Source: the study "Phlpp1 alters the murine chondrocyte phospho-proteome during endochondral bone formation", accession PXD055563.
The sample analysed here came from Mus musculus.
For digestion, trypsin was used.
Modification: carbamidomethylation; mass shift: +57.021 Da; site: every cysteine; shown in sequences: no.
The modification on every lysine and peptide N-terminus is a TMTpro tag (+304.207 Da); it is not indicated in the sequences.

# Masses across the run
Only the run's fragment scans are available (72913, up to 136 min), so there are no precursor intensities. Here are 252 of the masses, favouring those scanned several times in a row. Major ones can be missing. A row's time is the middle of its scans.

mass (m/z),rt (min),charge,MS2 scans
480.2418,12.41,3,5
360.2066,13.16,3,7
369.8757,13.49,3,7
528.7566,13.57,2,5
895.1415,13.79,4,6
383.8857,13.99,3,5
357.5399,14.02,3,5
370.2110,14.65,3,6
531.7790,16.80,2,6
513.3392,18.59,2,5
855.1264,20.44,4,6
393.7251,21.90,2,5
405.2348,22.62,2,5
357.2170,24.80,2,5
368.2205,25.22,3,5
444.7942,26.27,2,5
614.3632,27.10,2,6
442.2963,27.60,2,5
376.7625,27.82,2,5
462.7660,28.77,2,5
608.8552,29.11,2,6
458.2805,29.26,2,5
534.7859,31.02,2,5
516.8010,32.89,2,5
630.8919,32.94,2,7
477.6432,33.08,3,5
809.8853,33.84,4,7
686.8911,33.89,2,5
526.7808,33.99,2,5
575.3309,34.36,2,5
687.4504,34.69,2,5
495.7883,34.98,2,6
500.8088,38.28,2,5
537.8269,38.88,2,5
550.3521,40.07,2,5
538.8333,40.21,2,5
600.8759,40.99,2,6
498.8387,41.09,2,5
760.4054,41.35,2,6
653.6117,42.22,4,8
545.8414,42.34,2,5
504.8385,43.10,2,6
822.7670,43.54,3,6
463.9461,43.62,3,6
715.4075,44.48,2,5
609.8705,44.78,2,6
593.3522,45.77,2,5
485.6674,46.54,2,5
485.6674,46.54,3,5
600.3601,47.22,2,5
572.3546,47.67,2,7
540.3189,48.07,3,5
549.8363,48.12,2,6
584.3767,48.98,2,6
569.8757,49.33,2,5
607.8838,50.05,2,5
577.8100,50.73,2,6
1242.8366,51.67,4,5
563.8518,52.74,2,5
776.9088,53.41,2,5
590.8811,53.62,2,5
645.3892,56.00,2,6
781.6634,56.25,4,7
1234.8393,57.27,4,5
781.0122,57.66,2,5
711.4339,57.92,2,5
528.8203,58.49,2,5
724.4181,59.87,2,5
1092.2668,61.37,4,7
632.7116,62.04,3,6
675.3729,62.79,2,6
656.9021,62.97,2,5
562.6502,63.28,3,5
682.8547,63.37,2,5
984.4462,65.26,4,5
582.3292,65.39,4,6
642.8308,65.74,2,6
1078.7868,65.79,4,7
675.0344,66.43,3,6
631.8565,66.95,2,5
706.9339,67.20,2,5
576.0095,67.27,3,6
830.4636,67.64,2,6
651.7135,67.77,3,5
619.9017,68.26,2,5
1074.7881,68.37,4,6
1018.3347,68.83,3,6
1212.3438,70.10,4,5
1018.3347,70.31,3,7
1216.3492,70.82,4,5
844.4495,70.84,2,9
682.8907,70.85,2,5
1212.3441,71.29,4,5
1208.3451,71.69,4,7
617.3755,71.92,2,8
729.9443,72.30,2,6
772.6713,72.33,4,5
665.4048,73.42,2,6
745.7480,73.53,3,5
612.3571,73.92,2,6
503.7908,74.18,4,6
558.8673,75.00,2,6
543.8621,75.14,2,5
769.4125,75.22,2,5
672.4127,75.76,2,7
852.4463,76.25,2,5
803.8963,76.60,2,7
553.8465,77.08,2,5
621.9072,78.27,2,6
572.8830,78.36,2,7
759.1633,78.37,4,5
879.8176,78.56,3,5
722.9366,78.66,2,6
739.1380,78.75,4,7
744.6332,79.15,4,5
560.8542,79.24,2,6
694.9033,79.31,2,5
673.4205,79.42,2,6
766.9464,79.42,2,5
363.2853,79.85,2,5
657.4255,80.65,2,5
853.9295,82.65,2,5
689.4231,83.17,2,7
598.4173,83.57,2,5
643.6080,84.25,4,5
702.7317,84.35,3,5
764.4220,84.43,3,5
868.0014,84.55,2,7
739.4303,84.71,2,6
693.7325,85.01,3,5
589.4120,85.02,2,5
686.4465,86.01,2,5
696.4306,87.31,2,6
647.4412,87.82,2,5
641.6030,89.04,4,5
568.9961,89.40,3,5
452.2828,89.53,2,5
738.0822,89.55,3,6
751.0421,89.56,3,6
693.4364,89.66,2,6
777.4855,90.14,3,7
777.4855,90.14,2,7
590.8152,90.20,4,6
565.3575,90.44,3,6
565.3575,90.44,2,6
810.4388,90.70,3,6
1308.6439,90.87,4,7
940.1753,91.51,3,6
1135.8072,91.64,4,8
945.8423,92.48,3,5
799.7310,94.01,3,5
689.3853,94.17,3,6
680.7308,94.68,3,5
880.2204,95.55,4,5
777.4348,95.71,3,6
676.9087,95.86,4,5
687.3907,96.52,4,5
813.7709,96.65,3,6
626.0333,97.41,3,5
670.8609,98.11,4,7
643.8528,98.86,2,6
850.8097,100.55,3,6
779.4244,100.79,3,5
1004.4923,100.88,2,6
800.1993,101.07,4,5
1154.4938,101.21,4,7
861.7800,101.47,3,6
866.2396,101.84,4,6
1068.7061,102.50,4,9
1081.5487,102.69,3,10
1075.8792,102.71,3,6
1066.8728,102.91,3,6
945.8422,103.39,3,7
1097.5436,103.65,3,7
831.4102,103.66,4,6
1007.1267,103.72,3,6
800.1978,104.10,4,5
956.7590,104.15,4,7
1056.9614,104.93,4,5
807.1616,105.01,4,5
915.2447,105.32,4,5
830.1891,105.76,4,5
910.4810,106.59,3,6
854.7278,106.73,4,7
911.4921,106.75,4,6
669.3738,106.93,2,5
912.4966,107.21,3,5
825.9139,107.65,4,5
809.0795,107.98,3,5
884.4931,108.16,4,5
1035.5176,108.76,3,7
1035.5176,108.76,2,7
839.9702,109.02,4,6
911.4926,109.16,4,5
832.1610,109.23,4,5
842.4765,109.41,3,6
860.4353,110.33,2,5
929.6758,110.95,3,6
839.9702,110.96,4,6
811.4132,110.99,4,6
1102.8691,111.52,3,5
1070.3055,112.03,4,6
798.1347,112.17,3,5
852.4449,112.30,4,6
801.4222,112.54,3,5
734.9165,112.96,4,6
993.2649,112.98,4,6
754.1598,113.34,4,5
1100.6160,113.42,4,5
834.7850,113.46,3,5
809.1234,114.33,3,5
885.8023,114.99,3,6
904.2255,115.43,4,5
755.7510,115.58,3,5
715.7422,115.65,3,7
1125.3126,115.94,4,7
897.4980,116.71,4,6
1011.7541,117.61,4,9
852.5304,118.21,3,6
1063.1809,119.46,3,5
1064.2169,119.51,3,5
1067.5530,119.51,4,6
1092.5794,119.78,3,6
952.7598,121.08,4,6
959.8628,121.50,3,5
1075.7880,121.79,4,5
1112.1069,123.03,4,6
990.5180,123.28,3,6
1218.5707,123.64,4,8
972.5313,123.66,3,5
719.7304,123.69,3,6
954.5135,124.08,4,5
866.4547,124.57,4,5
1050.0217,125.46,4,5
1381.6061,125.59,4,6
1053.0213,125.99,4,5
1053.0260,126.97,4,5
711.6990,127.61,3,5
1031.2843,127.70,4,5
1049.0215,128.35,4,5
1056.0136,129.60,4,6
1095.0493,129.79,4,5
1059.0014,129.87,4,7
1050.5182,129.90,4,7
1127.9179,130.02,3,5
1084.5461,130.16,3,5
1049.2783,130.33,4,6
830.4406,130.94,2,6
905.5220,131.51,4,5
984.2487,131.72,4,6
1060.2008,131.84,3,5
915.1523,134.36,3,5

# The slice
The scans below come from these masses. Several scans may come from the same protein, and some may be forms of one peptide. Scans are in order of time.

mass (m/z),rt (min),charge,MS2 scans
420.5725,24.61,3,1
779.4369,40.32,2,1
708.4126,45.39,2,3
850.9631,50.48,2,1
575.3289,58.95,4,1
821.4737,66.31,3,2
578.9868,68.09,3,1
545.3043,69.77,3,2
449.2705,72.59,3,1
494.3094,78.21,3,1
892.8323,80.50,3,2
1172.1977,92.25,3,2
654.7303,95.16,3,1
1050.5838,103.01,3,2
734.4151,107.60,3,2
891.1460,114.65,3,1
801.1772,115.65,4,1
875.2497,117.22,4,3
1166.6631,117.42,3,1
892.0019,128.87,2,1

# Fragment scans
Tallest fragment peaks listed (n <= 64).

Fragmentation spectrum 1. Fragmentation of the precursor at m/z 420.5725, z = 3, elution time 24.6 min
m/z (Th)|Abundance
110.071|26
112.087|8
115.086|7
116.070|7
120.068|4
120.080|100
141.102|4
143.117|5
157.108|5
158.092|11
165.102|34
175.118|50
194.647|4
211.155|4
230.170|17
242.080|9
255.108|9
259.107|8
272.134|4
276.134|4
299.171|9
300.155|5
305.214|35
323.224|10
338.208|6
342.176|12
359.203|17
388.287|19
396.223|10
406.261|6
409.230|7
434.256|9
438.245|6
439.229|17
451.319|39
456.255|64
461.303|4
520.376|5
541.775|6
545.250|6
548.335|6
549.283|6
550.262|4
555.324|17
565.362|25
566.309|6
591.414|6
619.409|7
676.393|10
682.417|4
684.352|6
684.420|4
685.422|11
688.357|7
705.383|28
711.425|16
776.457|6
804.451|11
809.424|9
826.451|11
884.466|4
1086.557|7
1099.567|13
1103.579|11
Proposed peptide: Q[Deamidated]DRVPPSR
P(correct): 99%
Competing matches: none close
Peak assignments: immonium R-17 at 112.087 | y1-18 at 157.108 | y1-17 at 158.092 | y1 at 175.118 | whole tag at 305.214 | y3-17 at 342.176 | y3 at 359.203 | a1 at 406.261 | b1 at 434.256 | y4-18 at 438.245 | y4-17 at 439.229 | y4 at 456.255 | b2 at 549.283 | y5 at 555.324 | b3-17 at 688.357 | b3 at 705.383 | y6 at 711.425 | a4 at 776.457 | b4 at 804.451 | y7-17 at 809.424 | y7 at 826.451

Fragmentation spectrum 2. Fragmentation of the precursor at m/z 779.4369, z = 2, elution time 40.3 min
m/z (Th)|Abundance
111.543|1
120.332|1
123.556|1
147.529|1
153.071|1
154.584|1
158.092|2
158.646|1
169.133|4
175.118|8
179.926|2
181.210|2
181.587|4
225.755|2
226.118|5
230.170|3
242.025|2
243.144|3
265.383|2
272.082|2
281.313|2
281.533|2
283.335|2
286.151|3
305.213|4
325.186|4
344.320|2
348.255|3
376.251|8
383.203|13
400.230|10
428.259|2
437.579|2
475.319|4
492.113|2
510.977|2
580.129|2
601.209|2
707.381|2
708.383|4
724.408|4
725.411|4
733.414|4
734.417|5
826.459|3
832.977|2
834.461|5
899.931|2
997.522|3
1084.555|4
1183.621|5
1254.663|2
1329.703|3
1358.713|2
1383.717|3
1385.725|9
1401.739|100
Proposed peptide: AVSGNTPVQPQR
P(correct): 99%
Competing matches: none close
Peak assignments: y1-17 at 158.092 | y1 at 175.118 | y2-17 at 286.151 | whole tag at 305.213 | int. PVQ at 325.186 | a1 at 348.255 | b1 at 376.251 | y3-17 at 383.203 | y3 at 400.230 | b2 at 475.319 | y6-17 at 707.381 | y6 at 724.408 | b5 at 733.414 | b6 at 834.461

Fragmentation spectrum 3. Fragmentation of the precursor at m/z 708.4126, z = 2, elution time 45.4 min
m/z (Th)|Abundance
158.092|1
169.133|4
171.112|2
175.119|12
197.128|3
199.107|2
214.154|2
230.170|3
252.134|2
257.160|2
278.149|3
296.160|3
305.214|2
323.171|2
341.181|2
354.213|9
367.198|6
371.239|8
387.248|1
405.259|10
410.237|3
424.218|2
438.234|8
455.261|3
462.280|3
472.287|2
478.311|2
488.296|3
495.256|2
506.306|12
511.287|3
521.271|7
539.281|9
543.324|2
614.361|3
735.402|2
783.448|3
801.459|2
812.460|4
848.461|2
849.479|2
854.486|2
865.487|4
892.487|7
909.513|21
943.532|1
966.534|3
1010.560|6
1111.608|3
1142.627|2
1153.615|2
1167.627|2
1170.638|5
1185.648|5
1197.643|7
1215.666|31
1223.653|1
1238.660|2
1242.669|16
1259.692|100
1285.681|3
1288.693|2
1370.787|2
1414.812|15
Proposed peptide: TTPPTAATPVR
P(correct): 99%
Competing matches: none close
Peak assignments: y1-17 at 158.092 | y1 at 175.119 | y2-17 at 257.160 | int. TPP-18 at 278.149 | int. TPP at 296.160 | whole tag at 305.214 | int. PTAA at 341.181 | y3-17 at 354.213 | int. PPTA at 367.198 | y3 at 371.239 | int. PPTAA at 438.234 | y9(2+) at 455.261 | y4 at 472.287 | int. PPTAAT at 539.281 | y5 at 543.324 | y6 at 614.361 | y8 at 812.460 | y9-17 at 892.487 | y9 at 909.513 | y10 at 1010.560 | b9 at 1142.627

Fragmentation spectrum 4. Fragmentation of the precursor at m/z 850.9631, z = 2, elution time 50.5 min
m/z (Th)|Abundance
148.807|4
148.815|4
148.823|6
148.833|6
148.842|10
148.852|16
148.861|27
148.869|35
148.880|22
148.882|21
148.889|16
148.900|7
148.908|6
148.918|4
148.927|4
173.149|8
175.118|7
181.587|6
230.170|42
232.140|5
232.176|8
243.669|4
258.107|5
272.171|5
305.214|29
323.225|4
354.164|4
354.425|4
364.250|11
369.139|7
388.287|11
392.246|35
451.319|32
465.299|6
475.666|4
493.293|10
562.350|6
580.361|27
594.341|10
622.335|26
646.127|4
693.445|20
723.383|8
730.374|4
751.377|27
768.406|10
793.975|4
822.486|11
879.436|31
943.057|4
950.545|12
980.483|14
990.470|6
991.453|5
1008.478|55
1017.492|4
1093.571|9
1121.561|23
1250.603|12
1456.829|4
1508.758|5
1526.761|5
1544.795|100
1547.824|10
Proposed peptide: STEEQEIEK
P(correct): 99%
Competing matches: none close
Peak assignments: int. EQ at 258.107 | whole tag at 305.214 | a1 at 364.250 | b1 at 392.246 | y1 at 451.319 | a2 at 465.299 | b2 at 493.293 | y2-18 at 562.350 | y2 at 580.361 | a3 at 594.341 | b3 at 622.335 | y3 at 693.445 | a4 at 723.383 | b4 at 751.377 | y4 at 822.486 | b5 at 879.436 | y5 at 950.545 | a6 at 980.483 | b6-18 at 990.470 | b6-17 at 991.453 | b6 at 1008.478 | a7 at 1093.571 | b7 at 1121.561 | b8 at 1250.603

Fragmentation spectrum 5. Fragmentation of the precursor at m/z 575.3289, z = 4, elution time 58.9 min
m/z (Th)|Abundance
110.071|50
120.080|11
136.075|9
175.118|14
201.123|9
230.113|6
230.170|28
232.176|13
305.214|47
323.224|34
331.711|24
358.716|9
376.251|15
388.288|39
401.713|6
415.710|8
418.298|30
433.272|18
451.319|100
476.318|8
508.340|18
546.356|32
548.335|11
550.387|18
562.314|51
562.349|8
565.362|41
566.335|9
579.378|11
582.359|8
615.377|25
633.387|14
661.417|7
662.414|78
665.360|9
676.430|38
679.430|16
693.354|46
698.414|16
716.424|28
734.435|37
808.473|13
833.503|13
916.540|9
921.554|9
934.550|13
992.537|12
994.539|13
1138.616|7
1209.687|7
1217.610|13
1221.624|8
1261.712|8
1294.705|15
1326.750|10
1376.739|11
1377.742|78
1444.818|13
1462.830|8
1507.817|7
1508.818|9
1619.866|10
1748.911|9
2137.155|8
Proposed peptide: QEMHKDLEEVK
P(correct): 99%
Competing matches: none close
Peak assignments: immonium H at 110.071 | whole tag at 305.214 | b4(2+) at 415.710 | b1 at 433.272 | y1 at 451.319 | int. KD at 548.335 | y2 at 550.387 | b2 at 562.314 | y3-18 at 661.417 | a3 at 665.360 | y3 at 679.430 | b3 at 693.354 | y4 at 808.473 | y5 at 921.554 | b6 at 1377.742 | b8 at 1619.866 | b9 at 1748.911

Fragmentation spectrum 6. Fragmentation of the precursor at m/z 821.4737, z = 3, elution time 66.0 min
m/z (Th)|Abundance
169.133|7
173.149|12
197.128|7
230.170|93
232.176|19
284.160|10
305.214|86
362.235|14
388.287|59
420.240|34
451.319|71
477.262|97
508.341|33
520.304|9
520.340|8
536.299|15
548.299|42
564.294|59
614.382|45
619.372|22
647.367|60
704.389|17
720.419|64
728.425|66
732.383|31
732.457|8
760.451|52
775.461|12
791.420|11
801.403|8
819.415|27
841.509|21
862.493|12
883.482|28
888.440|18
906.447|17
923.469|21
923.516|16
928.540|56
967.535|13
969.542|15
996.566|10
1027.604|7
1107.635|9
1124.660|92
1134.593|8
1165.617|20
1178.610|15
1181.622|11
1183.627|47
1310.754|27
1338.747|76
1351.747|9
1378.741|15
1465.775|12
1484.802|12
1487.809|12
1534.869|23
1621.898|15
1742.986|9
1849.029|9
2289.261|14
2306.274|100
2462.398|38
Proposed peptide: GDSPASSKPVSINYK
P(correct): 99%
Competing matches: none close
Peak assignments: int. PV-28 at 169.133 | int. PV at 197.128 | int. PVS at 284.160 | whole tag at 305.214 | b1 at 362.235 | y1 at 451.319 | b2 at 477.262 | int. SK at 520.340 | a3 at 536.299 | b3 at 564.294 | y2 at 614.382 | a5 at 704.389 | y3 at 728.425 | b5 at 732.383 | int. PASSK at 775.461 | a6 at 791.420 | b6-18 at 801.403 | b6 at 819.415 | y4 at 841.509 | b7-18 at 888.440 | b7 at 906.447 | y5 at 928.540 | y6 at 1027.604 | y7-17 at 1107.635 | y7 at 1124.660 | a8 at 1310.754 | b8 at 1338.747 | b10 at 1534.869 | b11 at 1621.898 | b13 at 1849.029 | precursor at 2462.398

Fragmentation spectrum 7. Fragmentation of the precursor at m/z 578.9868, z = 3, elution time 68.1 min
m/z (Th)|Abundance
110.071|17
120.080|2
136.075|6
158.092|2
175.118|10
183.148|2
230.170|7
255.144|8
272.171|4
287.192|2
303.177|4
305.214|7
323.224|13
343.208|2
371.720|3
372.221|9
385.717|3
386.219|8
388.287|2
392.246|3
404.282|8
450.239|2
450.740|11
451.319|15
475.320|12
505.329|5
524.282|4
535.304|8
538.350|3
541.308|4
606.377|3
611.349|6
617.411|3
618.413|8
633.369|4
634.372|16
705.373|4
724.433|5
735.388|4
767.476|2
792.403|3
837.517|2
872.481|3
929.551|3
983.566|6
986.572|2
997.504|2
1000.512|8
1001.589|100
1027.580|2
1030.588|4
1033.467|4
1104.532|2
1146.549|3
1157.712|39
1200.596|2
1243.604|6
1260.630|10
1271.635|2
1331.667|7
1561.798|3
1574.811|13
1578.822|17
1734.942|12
Proposed peptide: VAPLGEEFREGAR
P(correct): 90%
Competing matches: none close
Peak assignments: immonium F at 120.080 | y1-17 at 158.092 | y1 at 175.118 | y3 at 303.177 | whole tag at 305.214 | b1 at 404.282 | b2 at 475.320 | y6 at 735.388 | y9-17 at 1033.467 | y10-17 at 1146.549 | y11-17 at 1243.604 | y11 at 1260.630 | y12 at 1331.667 | precursor at 1734.942
Further peaks fit a co-eluting peptide: SILPTAPR/2 at m/z 579.86, with y2 at 272.171 | y3 at 343.208 | b2 at 505.329 | y5 at 541.308 | b3 at 618.413 | y7 at 767.476

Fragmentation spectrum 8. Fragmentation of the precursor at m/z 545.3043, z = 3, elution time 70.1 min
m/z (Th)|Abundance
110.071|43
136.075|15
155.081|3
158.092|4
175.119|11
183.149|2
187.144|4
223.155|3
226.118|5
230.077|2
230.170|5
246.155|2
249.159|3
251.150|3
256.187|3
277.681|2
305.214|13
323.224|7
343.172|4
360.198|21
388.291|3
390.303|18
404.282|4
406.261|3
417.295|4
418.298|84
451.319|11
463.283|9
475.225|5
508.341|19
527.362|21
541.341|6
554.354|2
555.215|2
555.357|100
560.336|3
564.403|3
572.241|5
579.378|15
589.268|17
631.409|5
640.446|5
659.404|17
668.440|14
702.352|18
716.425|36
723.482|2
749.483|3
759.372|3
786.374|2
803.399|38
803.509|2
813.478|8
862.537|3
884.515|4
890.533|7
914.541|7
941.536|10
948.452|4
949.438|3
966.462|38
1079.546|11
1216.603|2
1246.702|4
Proposed peptide: IHLYTLNDNAR
P(correct): 99%
Competing matches: none close
Peak assignments: immonium H at 110.071 | immonium Y at 136.075 | y1-17 at 158.092 | y1 at 175.119 | int. HL-28 at 223.155 | int. ND at 230.077 | y2 at 246.155 | int. HL at 251.150 | whole tag at 305.214 | y3-17 at 343.172 | y3 at 360.198 | a1 at 390.303 | b1 at 418.298 | y4 at 475.225 | a2 at 527.362 | b2 at 555.357 | y5-17 at 572.241 | y5 at 589.268 | a3 at 640.446 | b3 at 668.440 | y6 at 702.352 | y7-17 at 786.374 | y7 at 803.399 | b5-18 at 914.541 | y8-18 at 948.452 | y8-17 at 949.438 | y8 at 966.462 | y9 at 1079.546 | y10 at 1216.603

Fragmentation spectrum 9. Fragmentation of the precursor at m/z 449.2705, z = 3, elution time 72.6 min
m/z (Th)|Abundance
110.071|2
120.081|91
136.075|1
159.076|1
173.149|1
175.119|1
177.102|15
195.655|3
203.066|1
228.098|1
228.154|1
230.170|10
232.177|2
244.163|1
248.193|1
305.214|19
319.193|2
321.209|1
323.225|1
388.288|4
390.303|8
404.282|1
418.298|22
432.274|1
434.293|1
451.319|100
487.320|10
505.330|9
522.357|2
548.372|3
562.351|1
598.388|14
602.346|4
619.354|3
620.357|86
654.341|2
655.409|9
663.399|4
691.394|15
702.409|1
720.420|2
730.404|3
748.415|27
Proposed peptide: LSDAGFK
P(correct): 99%
Competing matches: none close
Peak assignments: immonium F at 120.081 | int. SD at 203.066 | whole tag at 305.214 | a1 at 390.303 | b1 at 418.298 | y1-17 at 434.293 | y1 at 451.319 | b2-18 at 487.320 | b2 at 505.330 | y2 at 598.388 | b3-18 at 602.346 | b3 at 620.357 | y3 at 655.409 | a4 at 663.399 | b4 at 691.394 | a5 at 720.420 | b5-18 at 730.404 | b5 at 748.415

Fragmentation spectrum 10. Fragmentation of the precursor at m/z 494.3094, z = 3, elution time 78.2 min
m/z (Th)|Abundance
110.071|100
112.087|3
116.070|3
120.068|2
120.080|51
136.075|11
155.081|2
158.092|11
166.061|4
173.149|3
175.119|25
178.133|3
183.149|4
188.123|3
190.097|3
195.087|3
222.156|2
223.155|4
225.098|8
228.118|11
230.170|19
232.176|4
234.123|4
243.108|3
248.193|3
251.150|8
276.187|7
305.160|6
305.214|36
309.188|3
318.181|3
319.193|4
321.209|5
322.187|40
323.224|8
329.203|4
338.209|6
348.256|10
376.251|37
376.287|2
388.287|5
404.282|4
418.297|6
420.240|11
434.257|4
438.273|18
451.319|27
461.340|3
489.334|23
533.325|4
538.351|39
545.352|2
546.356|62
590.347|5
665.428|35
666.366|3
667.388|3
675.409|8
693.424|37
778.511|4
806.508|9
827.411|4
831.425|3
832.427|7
Proposed peptide: ALGFLHSK
P(correct): 99%
Competing matches: none close
Peak assignments: immonium H at 110.071 | immonium F at 120.080 | int. LH-28 at 223.155 | int. HS at 225.098 | int. LH at 251.150 | whole tag at 305.214 | int. LGF at 318.181 | y3-18(2+) at 329.203 | y3(2+) at 338.209 | a1 at 348.256 | b1 at 376.251 | y1 at 451.319 | a2 at 461.340 | b2 at 489.334 | y2 at 538.351 | b3 at 546.356 | a4 at 665.428 | y3 at 675.409 | b4 at 693.424 | a5 at 778.511 | b5 at 806.508

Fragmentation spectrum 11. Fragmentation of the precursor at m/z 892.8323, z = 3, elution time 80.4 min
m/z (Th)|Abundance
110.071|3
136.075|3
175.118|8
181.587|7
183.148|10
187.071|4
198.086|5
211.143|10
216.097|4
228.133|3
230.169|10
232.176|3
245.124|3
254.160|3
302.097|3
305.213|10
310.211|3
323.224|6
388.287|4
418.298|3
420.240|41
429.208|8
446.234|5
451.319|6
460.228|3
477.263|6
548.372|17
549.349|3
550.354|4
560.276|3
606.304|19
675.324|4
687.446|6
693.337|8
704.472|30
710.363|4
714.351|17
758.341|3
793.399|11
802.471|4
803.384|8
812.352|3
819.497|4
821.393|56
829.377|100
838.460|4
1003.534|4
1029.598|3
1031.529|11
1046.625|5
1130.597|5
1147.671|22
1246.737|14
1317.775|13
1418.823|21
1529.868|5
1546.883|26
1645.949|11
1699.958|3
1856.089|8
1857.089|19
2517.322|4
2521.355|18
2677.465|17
Proposed peptide: N[Deamidated]GESQPLVQTAVTNIDRPK
P(correct): 99%
Competing matches: none close
Peak assignments: int. PL-28 at 183.148 | int. GE at 187.071 | int. SQ-18 at 198.086 | int. PL at 211.143 | int. SQ at 216.097 | int. VQ at 228.133 | int. RP at 254.160 | whole tag at 305.213 | int. PLV at 310.211 | b1 at 420.240 | y1 at 451.319 | b2 at 477.263 | y2 at 548.372 | b3 at 606.304 | b4-18 at 675.324 | y3-17 at 687.446 | b4 at 693.337 | y3 at 704.472 | a5 at 793.399 | y4-17 at 802.471 | b5-18 at 803.384 | y4 at 819.497 | b5 at 821.393 | a7 at 1003.534 | y6-17 at 1029.598 | b7 at 1031.529 | y6 at 1046.625 | b8 at 1130.597 | y7 at 1147.671 | y8 at 1246.737 | y9 at 1317.775 | y10 at 1418.823 | y11-17 at 1529.868 | y11 at 1546.883 | y12 at 1645.949 | y14 at 1856.089

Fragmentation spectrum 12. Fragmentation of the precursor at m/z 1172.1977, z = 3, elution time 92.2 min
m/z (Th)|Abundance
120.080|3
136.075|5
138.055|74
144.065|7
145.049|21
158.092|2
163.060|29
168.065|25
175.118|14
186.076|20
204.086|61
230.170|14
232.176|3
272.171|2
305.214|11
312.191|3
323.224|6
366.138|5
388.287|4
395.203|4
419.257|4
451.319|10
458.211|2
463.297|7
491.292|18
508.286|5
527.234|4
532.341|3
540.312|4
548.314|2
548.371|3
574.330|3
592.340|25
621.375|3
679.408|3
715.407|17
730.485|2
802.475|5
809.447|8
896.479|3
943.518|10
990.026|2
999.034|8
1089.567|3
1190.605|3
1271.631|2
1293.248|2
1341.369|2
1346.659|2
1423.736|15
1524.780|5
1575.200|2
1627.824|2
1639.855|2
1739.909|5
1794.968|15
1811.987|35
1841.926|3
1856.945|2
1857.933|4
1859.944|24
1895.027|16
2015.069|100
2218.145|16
Proposed peptide: WTPLN[Glycan:HexNAc2Hex8]SSTIIGYR
P(correct): 90%
Competing matches: none close
Peak assignments: immonium Y at 136.075 | HexNAc fragment oxonium at 138.055 | HexNAc fragment oxonium at 144.065 | y1-17 at 158.092 | HexNAc-2H2O oxonium at 168.065 | y1 at 175.118 | HexNAc-H2O oxonium at 186.076 | HexNAc oxonium at 204.086 | whole tag at 305.214 | int. TPL at 312.191 | HexHexNAc oxonium at 366.138 | y3 at 395.203 | a1 at 463.297 | b1 at 491.292 | y4 at 508.286 | b2-18 at 574.330 | b2 at 592.340 | y5 at 621.375 | b4 at 802.475 | y7 at 809.447 | y8 at 896.479 | Y3(2+) at 1190.605 | Y4(2+) at 1271.631 | Y0 at 1811.987 | Y1 at 2015.069 | Y2 at 2218.145

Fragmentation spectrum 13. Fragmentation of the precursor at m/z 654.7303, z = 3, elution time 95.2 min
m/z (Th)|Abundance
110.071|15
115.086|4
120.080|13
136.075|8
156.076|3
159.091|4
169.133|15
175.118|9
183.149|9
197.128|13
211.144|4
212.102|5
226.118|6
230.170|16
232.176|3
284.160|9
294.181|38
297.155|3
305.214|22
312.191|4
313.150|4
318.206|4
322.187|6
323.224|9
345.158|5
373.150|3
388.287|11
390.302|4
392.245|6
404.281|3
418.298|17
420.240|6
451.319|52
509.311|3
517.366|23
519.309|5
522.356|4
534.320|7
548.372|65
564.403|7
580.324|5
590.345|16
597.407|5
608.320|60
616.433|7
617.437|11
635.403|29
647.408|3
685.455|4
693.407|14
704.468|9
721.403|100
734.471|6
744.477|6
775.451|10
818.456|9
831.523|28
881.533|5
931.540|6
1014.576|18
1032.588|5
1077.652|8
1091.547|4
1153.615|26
Proposed peptide: SSELPLTVPVSPK
P(correct): 99%
Competing matches: none close
Peak assignments: int. VP-28 at 169.133 | int. LP-28 at 183.149 | int. VP at 197.128 | int. LP at 211.144 | int. PVS at 284.160 | int. PLT-18 at 294.181 | whole tag at 305.214 | int. PLT at 312.191 | y3(2+) at 318.206 | b1 at 392.245 | y1 at 451.319 | y2 at 548.372 | a3 at 580.324 | b3 at 608.320 | y3 at 635.403 | a4 at 693.407 | b4 at 721.403 | y4 at 734.471 | b5 at 818.456 | y5 at 831.523 | b6 at 931.540 | b7-18 at 1014.576 | b7 at 1032.588
Further peaks fit a co-eluting peptide: DVAPQAPVHFLVIPR/3 at m/z 655.05, with y1 at 175.118 | b2 at 519.309 | b3 at 590.345 | y5 at 597.407 | y6 at 744.477 | y7 at 881.533 | y9 at 1077.652

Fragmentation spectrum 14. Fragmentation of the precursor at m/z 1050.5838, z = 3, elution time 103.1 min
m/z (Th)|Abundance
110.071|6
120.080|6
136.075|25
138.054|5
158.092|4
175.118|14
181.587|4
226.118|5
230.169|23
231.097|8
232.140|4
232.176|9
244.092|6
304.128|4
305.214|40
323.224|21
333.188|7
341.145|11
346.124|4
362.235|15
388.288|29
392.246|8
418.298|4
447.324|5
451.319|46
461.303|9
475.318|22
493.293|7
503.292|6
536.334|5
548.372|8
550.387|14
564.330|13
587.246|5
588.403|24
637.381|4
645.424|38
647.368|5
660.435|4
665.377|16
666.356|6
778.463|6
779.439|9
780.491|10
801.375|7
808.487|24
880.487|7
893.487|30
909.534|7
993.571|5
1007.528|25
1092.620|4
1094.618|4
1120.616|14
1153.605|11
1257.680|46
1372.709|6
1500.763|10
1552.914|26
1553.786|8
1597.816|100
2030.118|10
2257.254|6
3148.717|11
Proposed peptide: STATIN[Deamidated]NIKPGADYTITLYAVTGR
P(correct): 99%
Competing matches: none close
Peak assignments: immonium Y at 136.075 | y1-17 at 158.092 | y1 at 175.118 | int. PGA at 226.118 | y2 at 232.140 | int. GAD at 244.092 | whole tag at 305.214 | y3 at 333.188 | int. PGAD at 341.145 | b1 at 392.246 | b2 at 493.293 | y5 at 503.292 | a3 at 536.334 | b3 at 564.330 | a4 at 637.381 | b4-18 at 647.368 | int. NIK at 660.435 | b4 at 665.377 | y6 at 666.356 | b5 at 778.463 | y7 at 779.439 | y8 at 880.487 | b6 at 893.487 | y9 at 993.571 | b7 at 1007.528 | a8 at 1092.620 | y10 at 1094.618 | b8 at 1120.616 | y11 at 1257.680 | y12 at 1372.709 | y14 at 1500.763 | b9 at 1552.914 | y15 at 1597.816 | y16 at 2030.118 | y18 at 2257.254

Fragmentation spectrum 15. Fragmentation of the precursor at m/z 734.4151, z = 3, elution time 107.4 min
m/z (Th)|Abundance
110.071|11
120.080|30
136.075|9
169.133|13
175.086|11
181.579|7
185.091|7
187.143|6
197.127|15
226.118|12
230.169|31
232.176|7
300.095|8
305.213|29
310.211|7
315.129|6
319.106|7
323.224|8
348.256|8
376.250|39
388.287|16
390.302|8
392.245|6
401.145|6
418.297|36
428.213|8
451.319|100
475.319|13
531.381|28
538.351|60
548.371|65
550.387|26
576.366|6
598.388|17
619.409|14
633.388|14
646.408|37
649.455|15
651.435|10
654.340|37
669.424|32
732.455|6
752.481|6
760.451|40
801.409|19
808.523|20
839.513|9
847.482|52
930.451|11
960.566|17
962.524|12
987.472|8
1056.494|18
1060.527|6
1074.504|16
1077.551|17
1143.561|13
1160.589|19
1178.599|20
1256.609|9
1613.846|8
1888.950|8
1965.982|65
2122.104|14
Proposed peptide: LLDNW[Oxidation]DTLASTLSK
P(correct): 90%
Competing matches: none close
Peak assignments: whole tag at 305.213 | a1 at 390.302 | b1 at 418.297 | y1 at 451.319 | b2 at 531.381 | y2 at 538.351 | b3 at 646.408 | y3 at 651.435 | a4 at 732.455 | y4 at 752.481 | b4 at 760.451 | y5 at 839.513 | b5 at 962.524 | b6-17 at 1060.527 | b6 at 1077.551 | b7-18 at 1160.589 | b7 at 1178.599

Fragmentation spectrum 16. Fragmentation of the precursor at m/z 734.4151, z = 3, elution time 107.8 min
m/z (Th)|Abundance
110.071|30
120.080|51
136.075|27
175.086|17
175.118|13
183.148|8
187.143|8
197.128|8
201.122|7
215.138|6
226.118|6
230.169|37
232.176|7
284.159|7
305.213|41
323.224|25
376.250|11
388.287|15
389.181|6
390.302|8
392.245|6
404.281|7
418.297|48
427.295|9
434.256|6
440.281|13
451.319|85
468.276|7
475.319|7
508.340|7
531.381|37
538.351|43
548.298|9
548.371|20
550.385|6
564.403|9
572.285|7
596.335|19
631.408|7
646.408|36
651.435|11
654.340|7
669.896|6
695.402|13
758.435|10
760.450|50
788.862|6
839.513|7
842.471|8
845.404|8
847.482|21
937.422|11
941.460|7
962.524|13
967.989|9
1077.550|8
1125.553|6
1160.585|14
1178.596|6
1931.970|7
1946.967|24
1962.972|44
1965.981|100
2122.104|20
Same precursor as scan 15 and at about the same time. The peaks in common include scan 15's b4, b5, b6, b7, y1, y2, y3 and y5.
Proposed peptide: LLDNW[Oxidation]DTLASTLSK
P(correct): 90%
Competing matches: none close
Peak assignments: whole tag at 305.213 | a1 at 390.302 | b1 at 418.297 | y1 at 451.319 | b2 at 531.381 | y2 at 538.351 | b3 at 646.408 | y3 at 651.435 | b4 at 760.450 | y5 at 839.513 | b5 at 962.524 | b6 at 1077.550 | b7-18 at 1160.585 | b7 at 1178.596

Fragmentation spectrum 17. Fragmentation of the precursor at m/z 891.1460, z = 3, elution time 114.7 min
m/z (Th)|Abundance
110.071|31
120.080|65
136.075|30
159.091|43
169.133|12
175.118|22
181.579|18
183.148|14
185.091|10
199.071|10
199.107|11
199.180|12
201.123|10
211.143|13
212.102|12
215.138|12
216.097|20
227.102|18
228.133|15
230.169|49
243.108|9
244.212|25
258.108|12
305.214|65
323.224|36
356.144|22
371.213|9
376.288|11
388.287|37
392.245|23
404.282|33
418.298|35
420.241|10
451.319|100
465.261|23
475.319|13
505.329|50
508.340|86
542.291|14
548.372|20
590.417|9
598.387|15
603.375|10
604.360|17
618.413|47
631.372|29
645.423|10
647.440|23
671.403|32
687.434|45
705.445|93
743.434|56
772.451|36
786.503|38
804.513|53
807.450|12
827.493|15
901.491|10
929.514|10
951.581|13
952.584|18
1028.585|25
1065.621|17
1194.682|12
Proposed peptide: SLLSVFGGQFTNSQETYGK
P(correct): 99%
Competing matches: none close
Peak assignments: immonium F at 120.080 | immonium Y at 136.075 | int. LS at 201.123 | int. TN at 216.097 | int. GGQ at 243.108 | int. QE at 258.108 | whole tag at 305.214 | b1 at 392.245 | y1 at 451.319 | b2 at 505.329 | y2 at 508.340 | a3 at 590.417 | b3 at 618.413 | y3 at 671.403 | b4-18 at 687.434 | b4 at 705.445 | y4 at 772.451 | b5-18 at 786.503 | b5 at 804.513 | y5 at 901.491 | b6 at 951.581 | b8 at 1065.621

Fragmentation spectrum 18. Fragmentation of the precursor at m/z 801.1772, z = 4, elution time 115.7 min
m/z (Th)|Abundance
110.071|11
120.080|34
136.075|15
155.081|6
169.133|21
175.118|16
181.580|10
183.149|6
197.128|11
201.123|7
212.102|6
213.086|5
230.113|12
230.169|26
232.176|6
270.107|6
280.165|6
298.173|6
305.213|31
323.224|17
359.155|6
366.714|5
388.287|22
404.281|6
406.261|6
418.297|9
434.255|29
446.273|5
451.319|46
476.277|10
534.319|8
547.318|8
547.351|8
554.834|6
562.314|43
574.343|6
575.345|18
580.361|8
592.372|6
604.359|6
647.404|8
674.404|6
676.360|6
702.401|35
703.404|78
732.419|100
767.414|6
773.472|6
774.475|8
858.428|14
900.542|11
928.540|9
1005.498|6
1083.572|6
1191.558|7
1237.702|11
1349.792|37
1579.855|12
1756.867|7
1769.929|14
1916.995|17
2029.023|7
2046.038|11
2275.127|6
Proposed peptide: EQLGPVTQ[Deamidated]EFWDNLEKETASLR via the M+2 peak
P(correct): 65%
Competing matches: EQLGPVTQEFWDNLEKETASLR via the M+3 peak (15%); EQLGPVTQEFWDN[Deamidated]LEKETASLR via the M+2 peak (5%)
Peak assignments, taking the likeliest candidate: immonium F at 120.080 | y1 at 175.118 | int. PVT-18 at 280.165 | int. PVT at 298.173 | whole tag at 305.213 | a1 at 406.261 | b1 at 434.255 | y4 at 446.273 | a2 at 534.319 | y5 at 547.318 | y7(2+) at 554.834 | b2 at 562.314 | a3 at 647.404 | y6 at 676.360 | b4 at 732.419 | a6 at 900.542 | b6 at 928.540 | y8 at 1237.702 | y11 at 1579.855

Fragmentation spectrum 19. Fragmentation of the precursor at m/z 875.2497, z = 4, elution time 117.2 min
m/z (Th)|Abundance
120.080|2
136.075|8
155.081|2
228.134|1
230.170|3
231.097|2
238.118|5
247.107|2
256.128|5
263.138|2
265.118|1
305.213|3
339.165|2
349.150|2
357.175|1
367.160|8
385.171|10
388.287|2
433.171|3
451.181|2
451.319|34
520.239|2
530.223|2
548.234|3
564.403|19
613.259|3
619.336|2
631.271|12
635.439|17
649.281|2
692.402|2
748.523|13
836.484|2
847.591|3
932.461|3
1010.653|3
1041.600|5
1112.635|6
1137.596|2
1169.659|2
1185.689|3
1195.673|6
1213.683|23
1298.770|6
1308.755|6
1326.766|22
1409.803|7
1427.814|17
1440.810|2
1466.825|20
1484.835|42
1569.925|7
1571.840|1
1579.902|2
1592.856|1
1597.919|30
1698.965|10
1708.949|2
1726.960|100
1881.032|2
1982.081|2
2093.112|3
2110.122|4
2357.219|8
Proposed peptide: PRPGVTEATITGLEPGTEYTIYVIALK
P(correct): 70%
Competing matches: RPPGVTEATITGLEPGTEYTIYVIALK (25%)
Peak assignments, taking the likeliest candidate: immonium Y at 136.075 | int. PG at 155.081 | int. TE at 231.097 | int. PGT-18 at 238.118 | int. YT-18 at 247.107 | int. PGT at 256.128 | int. YV at 263.138 | int. YT at 265.118 | whole tag at 305.213 | int. EPGT at 385.171 | int. GTEY at 451.181 | y1 at 451.319 | int. PGTEY at 548.234 | y2 at 564.403 | y3 at 635.439 | int. PGTEYT at 649.281 | y4 at 748.523 | y5 at 847.591 | y6 at 1010.653 | b7 at 1041.600 | b8 at 1112.635 | b19(2+) at 1137.596 | a9 at 1185.689 | b9-18 at 1195.673 | b9 at 1213.683 | a10 at 1298.770 | b10-18 at 1308.755 | b10 at 1326.766 | b11-18 at 1409.803 | b11 at 1427.814 | b12-18 at 1466.825 | b12 at 1484.835 | a13 at 1569.925 | b13-18 at 1579.902 | b13 at 1597.919 | a14 at 1698.965 | b14-18 at 1708.949 | b14 at 1726.960 | b16 at 1881.032 | b17 at 1982.081 | b18-18 at 2093.112 | b20-18 at 2357.219

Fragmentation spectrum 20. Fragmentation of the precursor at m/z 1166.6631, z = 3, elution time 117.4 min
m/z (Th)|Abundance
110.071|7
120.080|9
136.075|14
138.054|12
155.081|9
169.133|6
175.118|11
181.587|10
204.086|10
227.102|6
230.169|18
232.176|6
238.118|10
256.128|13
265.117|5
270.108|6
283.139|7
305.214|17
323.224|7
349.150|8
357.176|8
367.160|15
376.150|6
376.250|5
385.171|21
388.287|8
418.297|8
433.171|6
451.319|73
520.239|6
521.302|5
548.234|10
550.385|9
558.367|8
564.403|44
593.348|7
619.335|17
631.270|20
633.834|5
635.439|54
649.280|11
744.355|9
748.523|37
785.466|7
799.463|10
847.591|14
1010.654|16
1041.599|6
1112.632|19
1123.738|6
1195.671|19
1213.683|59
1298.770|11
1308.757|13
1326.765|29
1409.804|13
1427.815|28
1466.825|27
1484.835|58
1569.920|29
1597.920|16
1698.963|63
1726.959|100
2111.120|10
Proposed peptide: PRPGVTEATITGLEPGTEYTIYVIALK
P(correct): 85%
Competing matches: RPPGVTEATITGLEPGTEYTIYVIALK (10%)
Peak assignments, taking the likeliest candidate: immonium Y at 136.075 | int. PG at 155.081 | int. EP at 227.102 | int. PGT-18 at 238.118 | int. PGT at 256.128 | int. YT at 265.117 | whole tag at 305.214 | int. EPGT at 385.171 | y1 at 451.319 | b7(2+) at 521.302 | int. PGTEY at 548.234 | b2 at 558.367 | y2 at 564.403 | y3 at 635.439 | int. PGTEYT at 649.280 | y4 at 748.523 | b13(2+) at 799.463 | y5 at 847.591 | y6 at 1010.654 | b7 at 1041.599 | b8 at 1112.632 | y7 at 1123.738 | b9-18 at 1195.671 | b9 at 1213.683 | a10 at 1298.770 | b10-18 at 1308.757 | b10 at 1326.765 | b11-18 at 1409.804 | b11 at 1427.815 | b12-18 at 1466.825 | b12 at 1484.835 | a13 at 1569.920 | b13 at 1597.920 | a14 at 1698.963 | b14 at 1726.959 | b18 at 2111.120

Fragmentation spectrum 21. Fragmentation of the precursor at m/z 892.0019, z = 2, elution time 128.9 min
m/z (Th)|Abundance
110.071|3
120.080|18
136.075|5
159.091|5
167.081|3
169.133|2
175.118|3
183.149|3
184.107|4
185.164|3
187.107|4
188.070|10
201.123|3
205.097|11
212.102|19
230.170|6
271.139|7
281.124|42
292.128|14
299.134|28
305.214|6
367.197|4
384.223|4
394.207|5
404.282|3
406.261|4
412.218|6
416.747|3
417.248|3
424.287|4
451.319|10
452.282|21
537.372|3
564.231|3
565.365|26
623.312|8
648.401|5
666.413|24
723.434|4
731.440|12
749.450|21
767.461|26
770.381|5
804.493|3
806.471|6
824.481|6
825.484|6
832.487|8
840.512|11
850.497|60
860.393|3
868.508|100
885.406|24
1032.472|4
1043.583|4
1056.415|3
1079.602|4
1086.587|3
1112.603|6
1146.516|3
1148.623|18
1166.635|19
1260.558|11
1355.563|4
Proposed peptide: FLTTTPNSLLVSW
P(correct): 99%
Competing matches: none close
Peak assignments: immonium F at 120.080 | immonium W at 159.091 | int. PN-28 at 184.107 | int. VS at 187.107 | int. SL at 201.123 | y1 at 205.097 | int. PN at 212.102 | int. PNS-18 at 281.124 | y2 at 292.128 | int. PNS at 299.134 | whole tag at 305.214 | int. PNSL at 412.218 | a1 at 424.287 | b1 at 452.282 | a2 at 537.372 | b2 at 565.365 | b3-18 at 648.401 | b3 at 666.413 | b4-18 at 749.450 | b4 at 767.461 | a5 at 840.512 | b5-18 at 850.497 | b5 at 868.508 | b7 at 1079.602 | b8-18 at 1148.623 | b8 at 1166.635

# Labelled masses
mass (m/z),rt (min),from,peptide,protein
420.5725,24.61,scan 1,Q[Deamidated]DRVPPSR,Fn1
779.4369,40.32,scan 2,AVSGNTPVQPQR,Tpx2
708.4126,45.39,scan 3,TTPPTAATPVR,Fn1
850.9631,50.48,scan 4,STEEQEIEK,Tpx2
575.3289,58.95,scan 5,QEMHKDLEEVK,"APOA1 of Bos taurus, a contaminant"
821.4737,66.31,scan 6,GDSPASSKPVSINYK,Fn1
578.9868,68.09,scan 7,VAPLGEEFREGAR,"APOA1 of Bos taurus, a contaminant"
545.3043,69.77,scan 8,IHLYTLNDNAR,Fn1
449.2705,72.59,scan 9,LSDAGFK,Fn1
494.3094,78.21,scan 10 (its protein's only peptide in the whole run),ALGFLHSK,Ints12 (rests on one peptide)
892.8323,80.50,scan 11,N[Deamidated]GESQPLVQTAVTNIDRPK,Fn1
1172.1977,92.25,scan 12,WTPLN[Glycan:HexNAc2Hex8]SSTIIGYR,Fn1
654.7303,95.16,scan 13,SSELPLTVPVSPK,Tpx2
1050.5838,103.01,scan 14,STATIN[Deamidated]NIKPGADYTITLYAVTGR,Fn1
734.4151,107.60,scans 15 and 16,LLDNW[Oxidation]DTLASTLSK,"APOA1 of Bos taurus, a contaminant"
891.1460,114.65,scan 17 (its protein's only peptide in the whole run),SLLSVFGGQFTNSQETYGK,Trmt11 (rests on one peptide)
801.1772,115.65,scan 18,EQLGPVTQ[Deamidated]EFWDNLEKETASLR via the M+2 peak (uncertain),"APOA1 of Bos taurus, a contaminant"
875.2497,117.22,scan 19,PRPGVTEATITGLEPGTEYTIYVIALK (uncertain),"Fn1, if the peptide is right"
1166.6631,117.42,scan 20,PRPGVTEATITGLEPGTEYTIYVIALK,Fn1
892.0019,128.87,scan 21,FLTTTPNSLLVSW,Fn1

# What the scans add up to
- Scans 1, 3, 6, 8, 9, 11, 12, 14, 20 and 21: 10 peptides of Fibronectin (Fn1, P11276). These scans cover residues 1286-1298, 1493-1500, 1591-1629, 1708-1726, 1971-1981, 2001-2013, 2041-2067, 2150-2160 and 2314-2320 of its 2477 residues. Scan 19 may belong here too.
- Scans 2, 4 and 13: 3 peptides of Targeting protein for Xklp2 (Tpx2, A2APB8). These scans cover residues 108-119, 211-219 and 727-739 of its 745 residues.
- Scans 5, 7, 15, 16 and 18: 4 peptides of Apolipoprotein A-I (APOA1, P15497, Bos taurus), a common contaminant. These scans cover residues 69-82, 85-117 and 142-154 of its 265 residues.